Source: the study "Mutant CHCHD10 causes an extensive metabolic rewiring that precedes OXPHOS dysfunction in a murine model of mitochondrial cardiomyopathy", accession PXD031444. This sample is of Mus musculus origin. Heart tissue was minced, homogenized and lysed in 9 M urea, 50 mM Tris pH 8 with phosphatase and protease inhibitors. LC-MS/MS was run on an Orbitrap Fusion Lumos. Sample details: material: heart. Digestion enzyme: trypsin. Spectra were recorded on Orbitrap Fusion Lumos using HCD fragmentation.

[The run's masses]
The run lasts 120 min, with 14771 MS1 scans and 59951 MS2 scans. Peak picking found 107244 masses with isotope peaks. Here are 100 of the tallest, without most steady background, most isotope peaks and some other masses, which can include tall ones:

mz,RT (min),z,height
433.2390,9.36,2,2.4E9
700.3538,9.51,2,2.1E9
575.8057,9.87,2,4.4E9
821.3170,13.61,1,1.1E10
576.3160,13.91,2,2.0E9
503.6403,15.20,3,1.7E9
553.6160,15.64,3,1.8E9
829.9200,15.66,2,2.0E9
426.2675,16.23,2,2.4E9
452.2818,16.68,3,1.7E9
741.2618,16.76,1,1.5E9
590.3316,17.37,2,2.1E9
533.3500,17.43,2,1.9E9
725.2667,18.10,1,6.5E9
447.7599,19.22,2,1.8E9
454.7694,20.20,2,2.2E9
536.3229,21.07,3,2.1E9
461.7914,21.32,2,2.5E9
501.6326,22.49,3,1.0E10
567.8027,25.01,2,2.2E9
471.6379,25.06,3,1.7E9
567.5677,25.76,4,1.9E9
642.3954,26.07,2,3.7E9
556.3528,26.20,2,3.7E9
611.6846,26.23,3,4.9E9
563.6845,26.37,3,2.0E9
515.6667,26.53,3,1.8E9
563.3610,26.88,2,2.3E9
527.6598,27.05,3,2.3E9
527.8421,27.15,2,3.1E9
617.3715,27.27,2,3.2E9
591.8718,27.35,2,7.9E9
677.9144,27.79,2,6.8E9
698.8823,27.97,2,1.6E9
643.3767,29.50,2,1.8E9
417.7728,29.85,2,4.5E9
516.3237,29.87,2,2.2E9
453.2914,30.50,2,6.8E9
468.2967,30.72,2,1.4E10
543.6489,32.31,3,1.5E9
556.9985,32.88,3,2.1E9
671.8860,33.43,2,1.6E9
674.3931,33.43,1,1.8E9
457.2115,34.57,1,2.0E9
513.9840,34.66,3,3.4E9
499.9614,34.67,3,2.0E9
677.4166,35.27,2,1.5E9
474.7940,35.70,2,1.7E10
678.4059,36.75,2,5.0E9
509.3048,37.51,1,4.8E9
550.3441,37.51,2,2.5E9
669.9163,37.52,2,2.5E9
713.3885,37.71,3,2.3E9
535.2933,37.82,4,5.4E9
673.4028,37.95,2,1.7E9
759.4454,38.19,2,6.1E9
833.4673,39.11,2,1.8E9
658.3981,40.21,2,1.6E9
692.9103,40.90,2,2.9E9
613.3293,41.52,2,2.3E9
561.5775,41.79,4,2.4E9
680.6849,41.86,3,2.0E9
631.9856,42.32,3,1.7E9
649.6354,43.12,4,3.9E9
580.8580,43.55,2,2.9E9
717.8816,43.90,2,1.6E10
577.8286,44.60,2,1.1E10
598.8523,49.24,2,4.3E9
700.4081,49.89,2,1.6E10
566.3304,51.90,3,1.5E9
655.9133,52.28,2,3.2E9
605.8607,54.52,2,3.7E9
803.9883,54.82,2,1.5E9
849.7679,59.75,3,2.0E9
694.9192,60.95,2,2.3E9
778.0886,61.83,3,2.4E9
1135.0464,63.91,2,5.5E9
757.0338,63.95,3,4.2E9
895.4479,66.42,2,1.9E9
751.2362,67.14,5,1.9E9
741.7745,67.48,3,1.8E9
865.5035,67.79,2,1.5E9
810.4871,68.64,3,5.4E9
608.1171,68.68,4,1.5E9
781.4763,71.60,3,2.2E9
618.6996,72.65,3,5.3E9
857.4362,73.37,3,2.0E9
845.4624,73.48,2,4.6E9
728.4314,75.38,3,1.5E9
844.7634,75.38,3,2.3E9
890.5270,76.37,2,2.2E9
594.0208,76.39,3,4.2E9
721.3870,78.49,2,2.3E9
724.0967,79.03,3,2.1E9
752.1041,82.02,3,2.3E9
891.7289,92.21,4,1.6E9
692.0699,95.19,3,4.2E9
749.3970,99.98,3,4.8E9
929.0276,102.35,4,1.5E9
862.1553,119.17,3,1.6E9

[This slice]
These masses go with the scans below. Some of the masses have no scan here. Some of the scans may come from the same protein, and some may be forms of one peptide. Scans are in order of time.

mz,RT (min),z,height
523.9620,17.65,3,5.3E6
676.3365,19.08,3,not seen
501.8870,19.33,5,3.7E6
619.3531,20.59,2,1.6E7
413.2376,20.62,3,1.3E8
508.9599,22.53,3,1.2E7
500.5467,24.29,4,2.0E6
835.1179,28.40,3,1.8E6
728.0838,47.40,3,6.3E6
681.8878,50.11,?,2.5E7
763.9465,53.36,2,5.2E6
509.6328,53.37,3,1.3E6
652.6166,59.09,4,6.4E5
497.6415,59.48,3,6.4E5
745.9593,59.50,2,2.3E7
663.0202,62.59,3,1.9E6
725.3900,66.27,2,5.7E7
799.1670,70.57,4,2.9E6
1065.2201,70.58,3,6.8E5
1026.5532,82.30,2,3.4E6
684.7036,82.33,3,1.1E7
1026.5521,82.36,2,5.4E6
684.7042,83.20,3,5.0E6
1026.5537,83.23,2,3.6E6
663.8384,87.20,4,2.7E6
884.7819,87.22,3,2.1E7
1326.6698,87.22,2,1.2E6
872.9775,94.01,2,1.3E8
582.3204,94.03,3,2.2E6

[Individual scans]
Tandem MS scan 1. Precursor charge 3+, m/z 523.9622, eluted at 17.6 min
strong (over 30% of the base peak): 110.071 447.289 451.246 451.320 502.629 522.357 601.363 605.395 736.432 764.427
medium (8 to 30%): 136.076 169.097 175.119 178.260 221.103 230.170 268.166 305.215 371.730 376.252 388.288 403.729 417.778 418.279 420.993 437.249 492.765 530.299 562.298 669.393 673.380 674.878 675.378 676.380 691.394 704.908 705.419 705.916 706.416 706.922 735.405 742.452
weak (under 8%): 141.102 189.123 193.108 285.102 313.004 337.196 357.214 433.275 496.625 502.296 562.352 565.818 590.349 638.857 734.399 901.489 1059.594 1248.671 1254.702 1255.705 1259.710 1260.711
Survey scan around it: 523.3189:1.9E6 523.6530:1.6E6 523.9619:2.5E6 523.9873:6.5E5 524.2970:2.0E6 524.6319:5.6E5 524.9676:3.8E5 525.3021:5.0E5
Peak labels: immonium H (110.071), immonium Y (136.076), internal AP-CO (141.102), internal AP (169.097), internal HM[Oxidation] (285.102), intact tag (305.215), y4-CH4SO(2+) (371.730), b1 (376.252), y4(2+) (403.729), b2 (447.289), b6(2+) (451.246), y1 (451.320), precursor-CH4SO(3+) (502.629), y2 (522.357), y7-CH4SO(2+) (530.299), y7(2+) (562.298), b4 (601.363), y3-CH4SO (605.395), y3 (669.393), a5 (736.432), y4-CH4SO (742.452), b5 (764.427), b6 (901.489), y7-CH4SO (1059.594)
Best candidate: [TMTpro]-AAPGYHM[Oxidation]AK[TMTpro] 99%
Protein: Glycogen phosphorylase, muscle form (Pygm, Q9WUB3) (or a close relative)

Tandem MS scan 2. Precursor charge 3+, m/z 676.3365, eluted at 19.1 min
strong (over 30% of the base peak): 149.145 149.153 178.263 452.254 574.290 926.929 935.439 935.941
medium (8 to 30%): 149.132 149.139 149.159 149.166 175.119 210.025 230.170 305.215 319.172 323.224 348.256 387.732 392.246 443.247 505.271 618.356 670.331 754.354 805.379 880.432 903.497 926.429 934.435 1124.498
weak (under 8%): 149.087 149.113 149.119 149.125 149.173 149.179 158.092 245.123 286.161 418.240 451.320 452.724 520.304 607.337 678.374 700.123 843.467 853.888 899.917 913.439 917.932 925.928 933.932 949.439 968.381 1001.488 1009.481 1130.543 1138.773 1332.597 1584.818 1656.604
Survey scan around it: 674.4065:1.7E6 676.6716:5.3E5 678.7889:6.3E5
Peak labels: y1-NH3 (158.092), y1 (175.119), y2-NH3 (245.123), intact tag (305.215), y3 (319.172), y7(2+) (387.732), y4 (418.240), y8-H2O(2+) (443.247), y8(2+) (452.254), y5 (505.271), b2 (520.304), y10(2+) (574.290), b3 (607.337), y6 (618.356), precursor-H2O(3+) (670.331), b4 (678.374), y14(2+) (754.354), b12(2+) (805.379), b6 (880.432), y8 (903.497), b15-H2O(2+) (917.932), y9-NH3 (1001.488), b7 (1009.481), b8 (1124.498), y10-NH3 (1130.543), y12-NH3 (1332.597)
Best candidate: [TMTpro]-NTSASDEDERLSVGSR 99%
Protein: Lrrfip1 protein (Lrrfip1, A6H5U5)

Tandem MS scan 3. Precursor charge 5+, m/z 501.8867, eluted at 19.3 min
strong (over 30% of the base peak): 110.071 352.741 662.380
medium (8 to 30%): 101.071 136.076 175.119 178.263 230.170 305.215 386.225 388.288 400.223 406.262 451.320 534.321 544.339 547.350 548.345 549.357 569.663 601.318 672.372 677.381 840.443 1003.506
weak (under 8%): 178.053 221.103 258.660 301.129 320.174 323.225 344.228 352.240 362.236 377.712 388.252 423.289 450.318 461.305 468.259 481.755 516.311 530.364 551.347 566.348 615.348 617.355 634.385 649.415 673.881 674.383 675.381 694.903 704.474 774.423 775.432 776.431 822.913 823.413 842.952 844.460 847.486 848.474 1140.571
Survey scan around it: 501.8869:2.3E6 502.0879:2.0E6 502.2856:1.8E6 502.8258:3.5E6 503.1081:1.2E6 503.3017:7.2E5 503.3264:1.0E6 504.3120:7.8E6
Peak labels: immonium Q (101.071), immonium H (110.071), immonium Y (136.076), y1 (175.119), internal HY (301.129), intact tag (305.215), y3-NH3(2+) (344.228), y3(2+) (352.741), b4(2+) (400.223), b1 (406.262), b5(2+) (481.755), b2-H2O (516.311), internal PK[TMTpro] (530.364), b2 (534.321), y8(3+) (569.663), b9(3+) (601.318), y9(3+) (615.348), a3 (634.385), b3 (662.380), internal EK[TMTpro]D (677.381), y3 (704.474), internal YEK[TMTpro]D (840.443)
Best candidate: [TMTpro]-TQQHYYEK[TMTpro]DPK[TMTpro]R 99%
Protein: Glycogen phosphorylase, muscle form (Pygm, Q9WUB3)

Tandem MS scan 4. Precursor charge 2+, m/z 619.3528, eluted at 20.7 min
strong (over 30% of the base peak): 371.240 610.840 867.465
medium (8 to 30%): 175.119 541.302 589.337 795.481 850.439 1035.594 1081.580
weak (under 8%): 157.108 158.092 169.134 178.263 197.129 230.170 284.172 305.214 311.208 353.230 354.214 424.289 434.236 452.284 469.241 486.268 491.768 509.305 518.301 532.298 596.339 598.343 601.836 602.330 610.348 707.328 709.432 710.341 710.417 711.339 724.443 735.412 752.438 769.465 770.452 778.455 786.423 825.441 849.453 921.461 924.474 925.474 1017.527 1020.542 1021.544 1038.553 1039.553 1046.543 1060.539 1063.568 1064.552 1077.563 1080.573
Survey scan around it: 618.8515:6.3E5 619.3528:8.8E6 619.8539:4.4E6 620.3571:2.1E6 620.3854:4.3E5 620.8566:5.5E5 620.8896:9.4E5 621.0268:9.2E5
Peak labels: y1-H2O (157.108), y1-NH3 (158.092), internal PV-CO (169.134), y1 (175.119), internal PV (197.129), intact tag (305.214), y3-H2O (353.230), y3-NH3 (354.214), y3 (371.240), a1 (424.289), b5(2+) (434.236), b1 (452.284), y4-NH3 (469.241), y4 (486.268), b2 (509.305), b7(2+) (532.298), b3 (596.339), precursor-H2O(2+) (610.348), precursor-NH3(2+) (610.840), a4 (724.443), b4-NH3 (735.412), b4 (752.438), y7 (786.423), b5-H2O (849.453), b5-NH3 (850.439), b5 (867.465)
Best candidate: [TMTpro]-FGSRDPVR 99%
Protein: Glycogen phosphorylase, muscle form (Pygm, Q9WUB3)

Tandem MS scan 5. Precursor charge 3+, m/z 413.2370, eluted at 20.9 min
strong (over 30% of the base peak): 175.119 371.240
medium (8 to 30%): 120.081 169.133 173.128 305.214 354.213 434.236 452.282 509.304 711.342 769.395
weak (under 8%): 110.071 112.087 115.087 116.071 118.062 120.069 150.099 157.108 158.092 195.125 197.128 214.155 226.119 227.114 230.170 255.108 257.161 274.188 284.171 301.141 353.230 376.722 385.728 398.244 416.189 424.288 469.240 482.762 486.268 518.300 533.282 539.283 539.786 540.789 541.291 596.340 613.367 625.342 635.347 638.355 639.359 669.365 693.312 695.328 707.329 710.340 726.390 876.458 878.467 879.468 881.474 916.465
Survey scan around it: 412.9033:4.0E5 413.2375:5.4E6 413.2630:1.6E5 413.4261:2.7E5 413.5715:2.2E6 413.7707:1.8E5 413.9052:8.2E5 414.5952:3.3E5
The same neutral mass as scan 4, in a different charge state and at about the same time. Recurring here: scan 4's b1, b2, b3, b5(2+), y1, y3 and y4.
Peak labels: immonium R-NH3 (112.087), immonium F (120.081), y1-H2O (157.108), y1-NH3 (158.092), internal PV-CO (169.133), y1 (175.119), internal PV (197.128), y2-NH3 (257.161), y2 (274.188), intact tag (305.214), y3-H2O (353.230), y3-NH3 (354.213), y3 (371.240), b4(2+) (376.722), internal GSRD (416.189), a1 (424.288), b5(2+) (434.236), b1 (452.282), y4-NH3 (469.240), b6(2+) (482.762), y4 (486.268), b2 (509.304), b3 (596.340), y5-NH3 (625.342), y7-NH3 (769.395)
Best candidate: [TMTpro]-FGSRDPVR 99%
Protein: Glycogen phosphorylase, muscle form (Pygm, Q9WUB3)

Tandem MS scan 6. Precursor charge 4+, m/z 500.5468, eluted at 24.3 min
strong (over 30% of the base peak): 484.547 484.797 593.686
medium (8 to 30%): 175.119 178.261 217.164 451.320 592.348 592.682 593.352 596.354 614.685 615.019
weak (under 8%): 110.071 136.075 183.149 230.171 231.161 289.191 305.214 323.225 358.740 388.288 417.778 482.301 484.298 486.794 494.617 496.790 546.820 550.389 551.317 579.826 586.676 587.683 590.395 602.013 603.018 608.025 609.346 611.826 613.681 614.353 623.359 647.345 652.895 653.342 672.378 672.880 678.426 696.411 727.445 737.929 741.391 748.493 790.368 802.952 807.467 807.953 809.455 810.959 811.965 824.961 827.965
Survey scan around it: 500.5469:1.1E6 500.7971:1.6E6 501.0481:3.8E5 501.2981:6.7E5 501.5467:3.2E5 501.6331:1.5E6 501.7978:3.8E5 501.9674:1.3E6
Peak labels: y1 (175.119), b1(2+) (231.161), intact tag (305.214), y5(2+) (417.778), y6(2+) (482.301), precursor-CH4SO(4+) (484.547), precursor-CH4SO(4+) M+1 (484.797), y7(2+) (546.820), y2-NH3 (590.395), y8(2+) (596.354), b8(2+) (611.826), b9(2+) (647.345), y9(2+) (652.895), y10(2+) (696.411)
Best candidate: [TMTpro]-RM[Oxidation]SLVEEGAVK[TMTpro]R 90%
Protein: Glycogen phosphorylase, muscle form (Pygm, Q9WUB3)

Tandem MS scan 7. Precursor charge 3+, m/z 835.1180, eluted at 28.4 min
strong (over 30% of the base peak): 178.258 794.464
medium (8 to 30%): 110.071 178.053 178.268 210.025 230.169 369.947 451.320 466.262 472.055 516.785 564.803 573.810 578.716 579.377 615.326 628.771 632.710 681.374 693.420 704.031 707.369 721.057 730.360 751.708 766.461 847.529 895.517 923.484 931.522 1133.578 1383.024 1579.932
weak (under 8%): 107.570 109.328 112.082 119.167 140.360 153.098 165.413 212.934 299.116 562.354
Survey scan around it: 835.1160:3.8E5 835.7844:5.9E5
Peak labels: immonium H (110.071), y1 (451.320), b6(2+) (466.262), b7(2+) (516.785), y2-NH3 (562.354), b8-H2O(2+) (564.803), b8(2+) (573.810), y2 (579.377), b4 (681.374), y3 (693.420), a5 (766.461), b5 (794.464), y5 (895.517), b6 (931.522)
Best candidate: [TMTpro]-STSTLHTNM[Oxidation]TTLTTNQK[TMTpro] 99%
Protein: NADH-ubiquinone oxidoreductase chain 5 (Mtnd5, P03921)

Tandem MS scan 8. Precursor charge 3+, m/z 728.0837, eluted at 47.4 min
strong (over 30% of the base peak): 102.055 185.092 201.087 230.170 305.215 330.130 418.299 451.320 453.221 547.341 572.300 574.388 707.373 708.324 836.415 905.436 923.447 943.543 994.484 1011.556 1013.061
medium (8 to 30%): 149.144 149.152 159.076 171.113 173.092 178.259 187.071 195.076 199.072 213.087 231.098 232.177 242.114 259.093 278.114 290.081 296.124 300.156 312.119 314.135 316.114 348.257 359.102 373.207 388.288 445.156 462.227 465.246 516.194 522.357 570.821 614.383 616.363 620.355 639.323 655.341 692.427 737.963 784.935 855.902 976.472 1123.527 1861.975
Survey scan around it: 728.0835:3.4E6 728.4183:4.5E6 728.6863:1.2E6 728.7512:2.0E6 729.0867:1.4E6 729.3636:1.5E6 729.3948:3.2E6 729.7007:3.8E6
Peak labels: immonium E (102.055), intact tag (305.215), y1 (451.320), b1 (465.246), b4(2+) (570.821), y2 (614.383), b5(2+) (620.355), b3 (708.324), y7(2+) (737.963), b8(2+) (784.935), y5 (943.543)
Best candidate: [TMTpro]-C[Carbamidomethyl]QDK[TMTpro]VSELYK[TMTpro] 90%
Protein: Glycogen phosphorylase, muscle form (Pygm, Q9WUB3)

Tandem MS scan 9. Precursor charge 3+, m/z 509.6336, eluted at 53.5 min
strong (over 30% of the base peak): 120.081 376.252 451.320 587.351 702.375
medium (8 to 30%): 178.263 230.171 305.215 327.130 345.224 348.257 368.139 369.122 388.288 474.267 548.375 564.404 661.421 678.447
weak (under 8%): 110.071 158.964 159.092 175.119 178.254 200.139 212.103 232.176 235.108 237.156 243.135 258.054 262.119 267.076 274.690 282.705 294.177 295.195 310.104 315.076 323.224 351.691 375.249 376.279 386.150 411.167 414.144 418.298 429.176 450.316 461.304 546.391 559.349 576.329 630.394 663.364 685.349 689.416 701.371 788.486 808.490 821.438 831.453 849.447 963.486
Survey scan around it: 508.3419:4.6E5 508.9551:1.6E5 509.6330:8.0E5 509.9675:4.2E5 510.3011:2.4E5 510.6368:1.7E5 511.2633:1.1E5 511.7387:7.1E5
Peak labels: immonium F (120.081), internal PN (212.103), internal FN (262.119), y2(2+) (282.705), intact tag (305.215), internal PND (327.130), a1 (348.257), b1 (376.252), y1 (451.320), y2-H2O (546.391), a3 (559.349), y2 (564.404), y7(2+) (576.329), b3 (587.351), y3-NH3 (661.421), y3 (678.447), b4-NH3 (685.349), b4 (702.375), y4-NH3 (808.490), b5 (849.447), b6 (963.486)
Best candidate: [TMTpro]-APNDFNLK[TMTpro] 99%
Protein: Glycogen phosphorylase, muscle form (Pygm, Q9WUB3)

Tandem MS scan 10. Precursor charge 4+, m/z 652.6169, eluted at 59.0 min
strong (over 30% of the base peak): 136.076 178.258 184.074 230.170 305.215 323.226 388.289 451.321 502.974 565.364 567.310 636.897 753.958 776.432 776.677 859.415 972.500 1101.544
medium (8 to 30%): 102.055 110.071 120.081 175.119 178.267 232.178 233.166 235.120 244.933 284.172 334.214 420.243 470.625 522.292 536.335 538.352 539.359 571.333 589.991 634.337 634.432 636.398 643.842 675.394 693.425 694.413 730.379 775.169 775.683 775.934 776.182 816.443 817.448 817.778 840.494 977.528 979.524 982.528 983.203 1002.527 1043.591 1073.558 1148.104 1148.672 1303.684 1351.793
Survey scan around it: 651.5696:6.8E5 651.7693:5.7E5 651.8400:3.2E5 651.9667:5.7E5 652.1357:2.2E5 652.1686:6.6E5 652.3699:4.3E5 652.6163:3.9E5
Peak labels: immonium E (102.055), immonium H (110.071), immonium F (120.081), immonium Y (136.076), internal PH (235.120), intact tag (305.215), b1 (420.243), y1 (451.321), y6(3+) (470.625), y7(3+) (502.974), y2 (565.364), b2 (567.310), b9(3+) (589.991), y5(2+) (636.897), y3 (693.425), b3 (730.379), y7(2+) (753.958), y4 (840.494), b4 (859.415), b5 (972.500), b6 (1101.544)
Best candidate: [TMTpro]-DFYELEPHK[TMTpro]FQNK[TMTpro] 99%
Protein: Glycogen phosphorylase, muscle form (Pygm, Q9WUB3)

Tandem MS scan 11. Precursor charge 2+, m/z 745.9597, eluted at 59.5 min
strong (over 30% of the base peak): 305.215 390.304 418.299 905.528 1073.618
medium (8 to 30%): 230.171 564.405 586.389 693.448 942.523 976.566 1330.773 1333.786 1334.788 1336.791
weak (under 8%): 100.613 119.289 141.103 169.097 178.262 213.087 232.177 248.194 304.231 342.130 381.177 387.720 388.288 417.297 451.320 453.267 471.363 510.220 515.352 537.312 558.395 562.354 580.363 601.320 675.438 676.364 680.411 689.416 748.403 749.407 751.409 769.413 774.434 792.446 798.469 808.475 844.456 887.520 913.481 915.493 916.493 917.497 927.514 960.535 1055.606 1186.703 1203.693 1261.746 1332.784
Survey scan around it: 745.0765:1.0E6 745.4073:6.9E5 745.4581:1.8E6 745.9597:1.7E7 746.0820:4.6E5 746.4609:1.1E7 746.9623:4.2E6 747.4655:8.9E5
Peak labels: internal PA-CO (141.103), internal PA (169.097), internal PD (213.087), intact tag (305.215), internal PDE (342.130), internal PAPD (381.177), a1 (390.304), b1 (418.299), y5(2+) (453.267), internal PAPDE (510.220), b2 (515.352), y7(2+) (537.312), a3 (558.395), internal EK[TMTpro] (562.354), y2 (564.405), b3 (586.389), y3-H2O (675.438), b7(2+) (680.411), y3 (693.448), internal PDEK[TMTpro] (774.434), b5 (798.469), y4 (808.475), y5-H2O (887.520), y5 (905.528), b6 (927.514), internal PAPDEK[TMTpro] (942.523), y6 (976.566), y7-H2O (1055.606), y7 (1073.618)
Best candidate: [TMTpro]-LPAPDEK[TMTpro]I 99%
Protein: Glycogen phosphorylase, muscle form (Pygm, Q9WUB3)

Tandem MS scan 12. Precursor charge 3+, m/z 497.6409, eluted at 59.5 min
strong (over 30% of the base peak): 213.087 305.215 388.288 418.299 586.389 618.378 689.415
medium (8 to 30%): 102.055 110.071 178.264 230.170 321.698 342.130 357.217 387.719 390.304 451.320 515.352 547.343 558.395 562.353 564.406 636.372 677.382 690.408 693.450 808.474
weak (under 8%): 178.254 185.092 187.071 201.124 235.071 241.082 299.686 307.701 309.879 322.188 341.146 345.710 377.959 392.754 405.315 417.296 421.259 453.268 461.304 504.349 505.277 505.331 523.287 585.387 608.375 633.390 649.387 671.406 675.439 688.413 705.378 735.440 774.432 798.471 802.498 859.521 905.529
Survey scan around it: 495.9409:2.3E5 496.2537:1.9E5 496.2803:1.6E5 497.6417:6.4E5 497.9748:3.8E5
The same neutral mass as scan 11, at another charge and at about the same time. The peaks in common include that scan's b2, b3, b5, y2, y3, y4, y5 and y5(2+).
Peak labels: immonium E (102.055), intact tag (305.215), internal PDE (342.130), a1 (390.304), b1 (418.299), y5(2+) (453.268), b2 (515.352), a3 (558.395), y2 (564.406), b3 (586.389), b7-H2O(2+) (671.406), y3-H2O (675.439), internal DEK[TMTpro] (677.382), y3 (693.450), internal PDEK[TMTpro] (774.432), b5 (798.471), y4 (808.474), y5 (905.529)
Best candidate: [TMTpro]-LPAPDEK[TMTpro]I 99%
Protein: Glycogen phosphorylase, muscle form (Pygm, Q9WUB3)

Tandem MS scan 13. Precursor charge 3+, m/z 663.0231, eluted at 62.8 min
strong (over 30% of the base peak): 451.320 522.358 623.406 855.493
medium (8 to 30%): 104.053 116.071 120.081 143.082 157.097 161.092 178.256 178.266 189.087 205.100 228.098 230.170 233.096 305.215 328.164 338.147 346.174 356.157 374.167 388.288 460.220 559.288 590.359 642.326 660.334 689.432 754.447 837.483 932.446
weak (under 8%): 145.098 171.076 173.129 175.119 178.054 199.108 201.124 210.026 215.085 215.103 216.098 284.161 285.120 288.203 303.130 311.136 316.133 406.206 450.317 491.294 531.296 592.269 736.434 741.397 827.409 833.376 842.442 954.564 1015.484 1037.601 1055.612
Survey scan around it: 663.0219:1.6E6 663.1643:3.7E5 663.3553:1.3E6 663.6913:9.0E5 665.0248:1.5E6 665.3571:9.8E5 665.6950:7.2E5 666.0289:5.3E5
Peak labels: immonium M (104.053), immonium F (120.081), a2 (161.092), b2-H2O (171.076), internal VT-CO (173.129), b2 (189.087), internal PT (199.108), internal VT (201.124), internal TM-CO (205.100), internal TM-H2O (215.085), internal TGG (216.098), b3-H2O (228.098), internal TM (233.096), b4-H2O (285.120), b4 (303.130), intact tag (305.215), a5 (346.174), b5-H2O (356.157), b5 (374.167), y1 (451.320), internal PTFN (460.220), y2 (522.358), internal PTFNV (559.288), y3 (623.406), internal PTFNVT (660.334), y4-H2O (736.434), y4 (754.447), b9 (833.376), y5-H2O (837.483), y5 (855.493), b10 (932.446), y6 (954.564), b11-H2O (1015.484), y7-H2O (1037.601), y7 (1055.612)
Best candidate: STGGAPTFNVTVTMTAK[TMTpro] 99%
Protein: Profilin-1 (Pfn1, P62962)

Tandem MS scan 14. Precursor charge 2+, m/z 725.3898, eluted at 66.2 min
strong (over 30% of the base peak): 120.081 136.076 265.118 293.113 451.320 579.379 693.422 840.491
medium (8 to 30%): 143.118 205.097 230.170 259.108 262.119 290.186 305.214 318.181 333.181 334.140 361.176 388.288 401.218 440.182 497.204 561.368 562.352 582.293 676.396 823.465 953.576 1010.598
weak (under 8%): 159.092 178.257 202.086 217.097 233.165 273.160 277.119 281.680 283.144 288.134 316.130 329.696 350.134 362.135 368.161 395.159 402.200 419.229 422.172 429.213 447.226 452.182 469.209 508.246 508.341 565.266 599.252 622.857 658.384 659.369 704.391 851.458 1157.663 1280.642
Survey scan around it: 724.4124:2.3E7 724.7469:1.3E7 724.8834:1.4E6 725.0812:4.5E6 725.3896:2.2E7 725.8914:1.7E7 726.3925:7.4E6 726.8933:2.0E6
Peak labels: immonium F (120.081), immonium Y (136.076), internal FG (205.097), internal EF-H2O (259.108), internal FN (262.119), a2 (265.118), internal EF (277.119), b2 (293.113), intact tag (305.214), internal EFG-H2O (316.130), internal FGI (318.181), internal EFG (334.140), b3-H2O (422.172), b3 (440.182), internal EFGI (447.226), y1 (451.320), a4 (469.209), b4 (497.204), y2-H2O (561.368), y2-NH3 (562.352), y2 (579.379), y3-NH3 (676.396), y3 (693.422), y4-NH3 (823.465), y4 (840.491), y5 (953.576), y6 (1010.598), y7 (1157.663)
Best candidate: YEFGIFNQK[TMTpro] 99%
Protein: Glycogen phosphorylase, muscle form (Pygm, Q9WUB3) (or a close relative)

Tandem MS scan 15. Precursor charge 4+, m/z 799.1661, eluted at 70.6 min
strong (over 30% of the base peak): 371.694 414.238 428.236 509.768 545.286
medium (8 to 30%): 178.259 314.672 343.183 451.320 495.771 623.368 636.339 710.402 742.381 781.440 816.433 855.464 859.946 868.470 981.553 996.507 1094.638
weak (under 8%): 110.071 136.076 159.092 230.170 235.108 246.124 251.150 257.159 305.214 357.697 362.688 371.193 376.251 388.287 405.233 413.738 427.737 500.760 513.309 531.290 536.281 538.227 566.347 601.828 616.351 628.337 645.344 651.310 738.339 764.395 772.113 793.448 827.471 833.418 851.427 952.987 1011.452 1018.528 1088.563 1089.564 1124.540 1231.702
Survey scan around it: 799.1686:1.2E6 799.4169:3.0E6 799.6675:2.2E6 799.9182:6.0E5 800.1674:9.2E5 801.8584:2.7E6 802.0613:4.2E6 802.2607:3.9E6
Peak labels: immonium H (110.071), immonium Y (136.076), immonium W (159.092), internal YA (235.108), internal HL (251.150), b2(2+) (257.159), intact tag (305.214), b3(2+) (314.672), b4(2+) (343.183), b5-H2O(2+) (362.688), b5(2+) (371.694), b1 (376.251), b6(2+) (428.236), y1 (451.320), b7-H2O(2+) (500.760), b7(2+) (509.768), b2 (513.309), b8-H2O(2+) (536.281), internal PDSTH (538.227), b8(2+) (545.286), y2 (566.347), b9(2+) (601.828), y9(2+) (616.351), y3 (623.368), b3 (628.337), b10-H2O(2+) (636.339), b10(2+) (645.344), internal PDSTHL (651.310), y4 (710.402), b5 (742.381), y5 (781.440), y13(2+) (816.433), a6 (827.471), b6 (855.464), y14(2+) (859.946), y6 (868.470), y15(2+) (952.987), y7 (981.553), y16(2+) (996.507), b7 (1018.528), y18(2+) (1088.563), b8 (1089.564), y8 (1094.638), y9 (1231.702)
Best candidate: [TMTpro]-AHDGGIYAISWSPDSTHLLSASGDK[TMTpro] 99%
Protein: WD repeat-containing protein 1 (Wdr1, O88342)

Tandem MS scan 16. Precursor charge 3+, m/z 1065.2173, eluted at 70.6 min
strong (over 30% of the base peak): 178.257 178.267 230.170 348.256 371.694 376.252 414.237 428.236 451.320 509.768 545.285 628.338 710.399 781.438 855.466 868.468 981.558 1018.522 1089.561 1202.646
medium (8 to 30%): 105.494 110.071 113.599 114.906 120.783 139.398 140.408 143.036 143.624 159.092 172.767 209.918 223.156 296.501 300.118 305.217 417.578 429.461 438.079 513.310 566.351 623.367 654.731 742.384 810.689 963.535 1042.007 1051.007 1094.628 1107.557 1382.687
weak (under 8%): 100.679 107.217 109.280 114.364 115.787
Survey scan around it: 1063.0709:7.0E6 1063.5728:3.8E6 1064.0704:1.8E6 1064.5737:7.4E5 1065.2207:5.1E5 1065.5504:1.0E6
The same neutral mass as scan 15, at another charge and at about the same time. The peaks in common include scan 15's y1, y2, y3, y4, y5, y6, y7 and y8.
Peak labels: immonium H (110.071), immonium W (159.092), internal SPD (300.118), intact tag (305.217), a1 (348.256), b5(2+) (371.694), b1 (376.252), b6(2+) (428.236), y1 (451.320), b7(2+) (509.768), b2 (513.310), b8(2+) (545.285), y2 (566.351), y3 (623.367), b3 (628.338), y4 (710.399), b5 (742.384), y5 (781.438), b6 (855.466), y6 (868.468), y7-H2O (963.535), y7 (981.558), b7 (1018.522), b8 (1089.561), y8 (1094.628), b9 (1202.646)
Best candidate: [TMTpro]-AHDGGIYAISWSPDSTHLLSASGDK[TMTpro] 99%
Protein: WD repeat-containing protein 1 (Wdr1, O88342)

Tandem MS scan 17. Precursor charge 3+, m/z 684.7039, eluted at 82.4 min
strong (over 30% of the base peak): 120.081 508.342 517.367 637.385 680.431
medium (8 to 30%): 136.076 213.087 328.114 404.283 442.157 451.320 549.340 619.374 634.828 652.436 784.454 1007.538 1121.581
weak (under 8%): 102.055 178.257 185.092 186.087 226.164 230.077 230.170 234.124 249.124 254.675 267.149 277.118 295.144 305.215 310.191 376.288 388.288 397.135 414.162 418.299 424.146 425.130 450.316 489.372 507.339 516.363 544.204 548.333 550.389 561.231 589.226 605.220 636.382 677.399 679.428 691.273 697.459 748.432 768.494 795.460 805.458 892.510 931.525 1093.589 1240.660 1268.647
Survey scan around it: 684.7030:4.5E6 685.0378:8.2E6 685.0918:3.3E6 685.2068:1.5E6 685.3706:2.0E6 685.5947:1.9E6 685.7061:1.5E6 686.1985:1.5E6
Peak labels: immonium E (102.055), immonium F (120.081), immonium Y (136.076), internal PN[Deamidated]-CO (185.092), internal PN[Deamidated] (213.087), y1(2+) (226.164), internal DN (230.077), internal FE-CO (249.124), y2(2+) (254.675), internal FF-CO (267.149), internal FE (277.118), internal FF (295.144), intact tag (305.215), y3-H2O(2+) (310.191), internal PN[Deamidated]D (328.114), a1 (376.288), b1 (404.283), internal PN[Deamidated]DN (442.157), y1 (451.320), a2 (489.372), y2 (508.342), b2 (517.367), internal PN[Deamidated]DNF (589.226), y3-H2O (619.374), y3 (637.385), a3 (652.436), b3 (680.431), y4 (784.454), b5 (892.510), y5 (931.525), b6 (1007.538), a7 (1093.589), b7 (1121.581), a8 (1240.660), b8 (1268.647)
Best candidate: [TMTpro]-VLYPN[Deamidated]DNFFEGK[TMTpro] 98%
Protein: Glycogen phosphorylase, muscle form (Pygm, Q9WUB3) (or a close relative)

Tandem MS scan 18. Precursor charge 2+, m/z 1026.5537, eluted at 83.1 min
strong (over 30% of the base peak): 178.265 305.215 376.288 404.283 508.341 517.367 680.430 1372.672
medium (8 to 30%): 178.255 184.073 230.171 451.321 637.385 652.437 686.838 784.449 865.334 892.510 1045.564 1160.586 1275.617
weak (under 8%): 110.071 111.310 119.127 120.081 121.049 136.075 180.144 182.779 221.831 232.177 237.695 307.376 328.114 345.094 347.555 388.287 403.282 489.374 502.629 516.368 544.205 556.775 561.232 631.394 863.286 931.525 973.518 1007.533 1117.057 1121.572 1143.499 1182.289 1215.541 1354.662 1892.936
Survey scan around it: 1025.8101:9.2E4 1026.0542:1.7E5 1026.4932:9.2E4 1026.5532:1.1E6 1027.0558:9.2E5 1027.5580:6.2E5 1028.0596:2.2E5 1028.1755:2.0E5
Same neutral mass as scan 17, in a different charge state. Recurring here: that scan's b5, b6, b7, y1, y2, y3, y4 and y5.
Peak labels: immonium F (120.081), immonium Y (136.075), intact tag (305.215), internal PN[Deamidated]D (328.114), a1 (376.288), b1 (404.283), y1 (451.321), a2 (489.374), y2 (508.341), b2 (517.367), y3 (637.385), a3 (652.437), b3 (680.430), y9(2+) (686.838), y4 (784.449), b5 (892.510), y5 (931.525), b6 (1007.533), y6 (1045.564), b7 (1121.572), y7 (1160.586), y8 (1275.617), y9-H2O (1354.662), y9 (1372.672)
Best candidate: [TMTpro]-VLYPN[Deamidated]DNFFEGK[TMTpro] 99%
Protein: Glycogen phosphorylase, muscle form (Pygm, Q9WUB3) (or a close relative)

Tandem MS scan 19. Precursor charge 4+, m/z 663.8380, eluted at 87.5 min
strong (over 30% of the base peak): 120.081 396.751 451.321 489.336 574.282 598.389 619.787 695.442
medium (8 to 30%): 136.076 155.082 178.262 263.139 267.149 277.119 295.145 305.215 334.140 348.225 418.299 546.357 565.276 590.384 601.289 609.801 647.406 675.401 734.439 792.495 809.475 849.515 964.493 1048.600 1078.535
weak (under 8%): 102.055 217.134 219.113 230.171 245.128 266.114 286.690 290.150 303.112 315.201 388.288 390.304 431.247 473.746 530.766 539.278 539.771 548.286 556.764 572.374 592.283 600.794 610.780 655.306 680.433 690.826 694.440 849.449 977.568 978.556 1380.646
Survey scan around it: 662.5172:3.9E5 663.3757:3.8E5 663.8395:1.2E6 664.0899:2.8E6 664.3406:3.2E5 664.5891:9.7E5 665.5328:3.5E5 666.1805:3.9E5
Peak labels: immonium E (102.055), immonium F (120.081), internal GP (155.082), internal PF-CO (217.134), internal AF (219.113), internal PF (245.128), internal FF-CO (267.149), internal FE (277.119), internal AAF (290.150), internal FF (295.145), internal C[Carbamidomethyl]AA (303.112), intact tag (305.215), internal FEG (334.140), y3(2+) (348.225), a1 (390.304), y4(2+) (396.751), b1 (418.299), y1 (451.321), b2 (489.336), b3-H2O (572.374), b3 (590.384), y2 (598.389), b4 (647.406), y3 (695.442), b5 (734.439), y4 (792.495), y5 (849.515), b7 (964.493), y6 (978.556), b8 (1078.535), b11 (1380.646)
Best candidate: [TMTpro]-LATGSDDNC[Carbamidomethyl]AAFFEGPPFK[TMTpro] 99%
Protein: WD repeat-containing protein 1 (Wdr1, O88342)

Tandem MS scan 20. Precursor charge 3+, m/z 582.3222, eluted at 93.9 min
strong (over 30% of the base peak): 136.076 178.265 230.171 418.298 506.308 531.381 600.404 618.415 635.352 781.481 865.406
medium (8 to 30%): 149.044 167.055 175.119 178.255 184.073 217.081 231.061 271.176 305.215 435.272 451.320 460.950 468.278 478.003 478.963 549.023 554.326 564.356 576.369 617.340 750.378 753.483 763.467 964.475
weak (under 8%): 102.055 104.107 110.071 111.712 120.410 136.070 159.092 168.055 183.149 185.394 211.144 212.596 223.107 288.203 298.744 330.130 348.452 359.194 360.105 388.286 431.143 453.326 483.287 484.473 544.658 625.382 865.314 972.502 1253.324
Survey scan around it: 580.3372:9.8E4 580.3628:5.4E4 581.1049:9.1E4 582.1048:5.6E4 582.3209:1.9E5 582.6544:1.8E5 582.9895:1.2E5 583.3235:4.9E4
Peak labels: immonium E (102.055), immonium Y (136.076), y1 (175.119), internal DD (231.061), y2-NH3 (271.176), y2 (288.203), intact tag (305.215), internal VDD (330.130), internal DDE (360.105), b1 (418.298), internal DDEA (431.143), y3 (435.272), y4 (506.308), b2 (531.381), b3-H2O (600.404), y5-H2O (617.340), b3 (618.415), y5 (635.352), y6 (750.378), a4 (753.483), b4-H2O (763.467), b4 (781.481), y7 (865.406), y8 (964.475)
Best candidate: [TMTpro]-LLSYVDDEAFIR 99%
Protein: Glycogen phosphorylase, muscle form (Pygm, Q9WUB3)

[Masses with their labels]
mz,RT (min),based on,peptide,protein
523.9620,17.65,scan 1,[TMTpro]-AAPGYHM[Oxidation]AK[TMTpro],Pygm (or a close relative)
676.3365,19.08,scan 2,[TMTpro]-NTSASDEDERLSVGSR,Lrrfip1
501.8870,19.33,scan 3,[TMTpro]-TQQHYYEK[TMTpro]DPK[TMTpro]R,Pygm
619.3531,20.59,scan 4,[TMTpro]-FGSRDPVR,Pygm
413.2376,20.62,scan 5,[TMTpro]-FGSRDPVR,Pygm
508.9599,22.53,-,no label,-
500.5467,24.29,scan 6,[TMTpro]-RM[Oxidation]SLVEEGAVK[TMTpro]R,Pygm
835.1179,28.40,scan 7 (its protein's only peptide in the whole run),[TMTpro]-STSTLHTNM[Oxidation]TTLTTNQK[TMTpro],Mtnd5 (rests on one peptide)
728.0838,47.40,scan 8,[TMTpro]-C[Carbamidomethyl]QDK[TMTpro]VSELYK[TMTpro],Pygm
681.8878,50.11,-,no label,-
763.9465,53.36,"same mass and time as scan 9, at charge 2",[TMTpro]-APNDFNLK[TMTpro],Pygm
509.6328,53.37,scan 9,[TMTpro]-APNDFNLK[TMTpro],Pygm
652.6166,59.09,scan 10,[TMTpro]-DFYELEPHK[TMTpro]FQNK[TMTpro],Pygm
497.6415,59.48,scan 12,[TMTpro]-LPAPDEK[TMTpro]I,Pygm
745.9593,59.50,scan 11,[TMTpro]-LPAPDEK[TMTpro]I,Pygm
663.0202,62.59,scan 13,STGGAPTFNVTVTMTAK[TMTpro],Pfn1
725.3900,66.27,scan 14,YEFGIFNQK[TMTpro],Pygm (or a close relative)
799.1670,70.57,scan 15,[TMTpro]-AHDGGIYAISWSPDSTHLLSASGDK[TMTpro],Wdr1
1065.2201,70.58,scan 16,[TMTpro]-AHDGGIYAISWSPDSTHLLSASGDK[TMTpro],Wdr1
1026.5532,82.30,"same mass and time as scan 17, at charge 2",[TMTpro]-VLYPN[Deamidated]DNFFEGK[TMTpro],Pygm (or a close relative)
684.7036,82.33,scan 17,[TMTpro]-VLYPN[Deamidated]DNFFEGK[TMTpro],Pygm (or a close relative)
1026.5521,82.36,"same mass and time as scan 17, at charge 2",[TMTpro]-VLYPN[Deamidated]DNFFEGK[TMTpro],Pygm (or a close relative)
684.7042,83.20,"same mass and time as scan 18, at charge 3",[TMTpro]-VLYPN[Deamidated]DNFFEGK[TMTpro],Pygm (or a close relative)
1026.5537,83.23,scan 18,[TMTpro]-VLYPN[Deamidated]DNFFEGK[TMTpro],Pygm (or a close relative)
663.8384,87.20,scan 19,[TMTpro]-LATGSDDNC[Carbamidomethyl]AAFFEGPPFK[TMTpro],Wdr1
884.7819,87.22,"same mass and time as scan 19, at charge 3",[TMTpro]-LATGSDDNC[Carbamidomethyl]AAFFEGPPFK[TMTpro],Wdr1
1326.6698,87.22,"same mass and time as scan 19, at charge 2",[TMTpro]-LATGSDDNC[Carbamidomethyl]AAFFEGPPFK[TMTpro],Wdr1
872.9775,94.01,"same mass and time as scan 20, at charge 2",[TMTpro]-LLSYVDDEAFIR,Pygm
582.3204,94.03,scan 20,[TMTpro]-LLSYVDDEAFIR,Pygm

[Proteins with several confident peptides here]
- Scans 1, 3, 4, 5, 6, 8, 9, 10, 11, 12, 14, 17, 18 and 20: 11 peptides of Glycogen phosphorylase, muscle form (Pygm, Q9WUB3). These scans cover residues 71-82, 162-170, 249-256, 279-290, 317-324, 428-439, 471-483, 522-533, 610-618, 784-793 and 835-842 of its 842 residues. 3 of the peptides could also come from a close relative.
- Scans 15, 16 and 19: 2 peptides of WD repeat-containing protein 1 (Wdr1, O88342). These scans cover residues 162-180 and 232-256 of its 606 residues.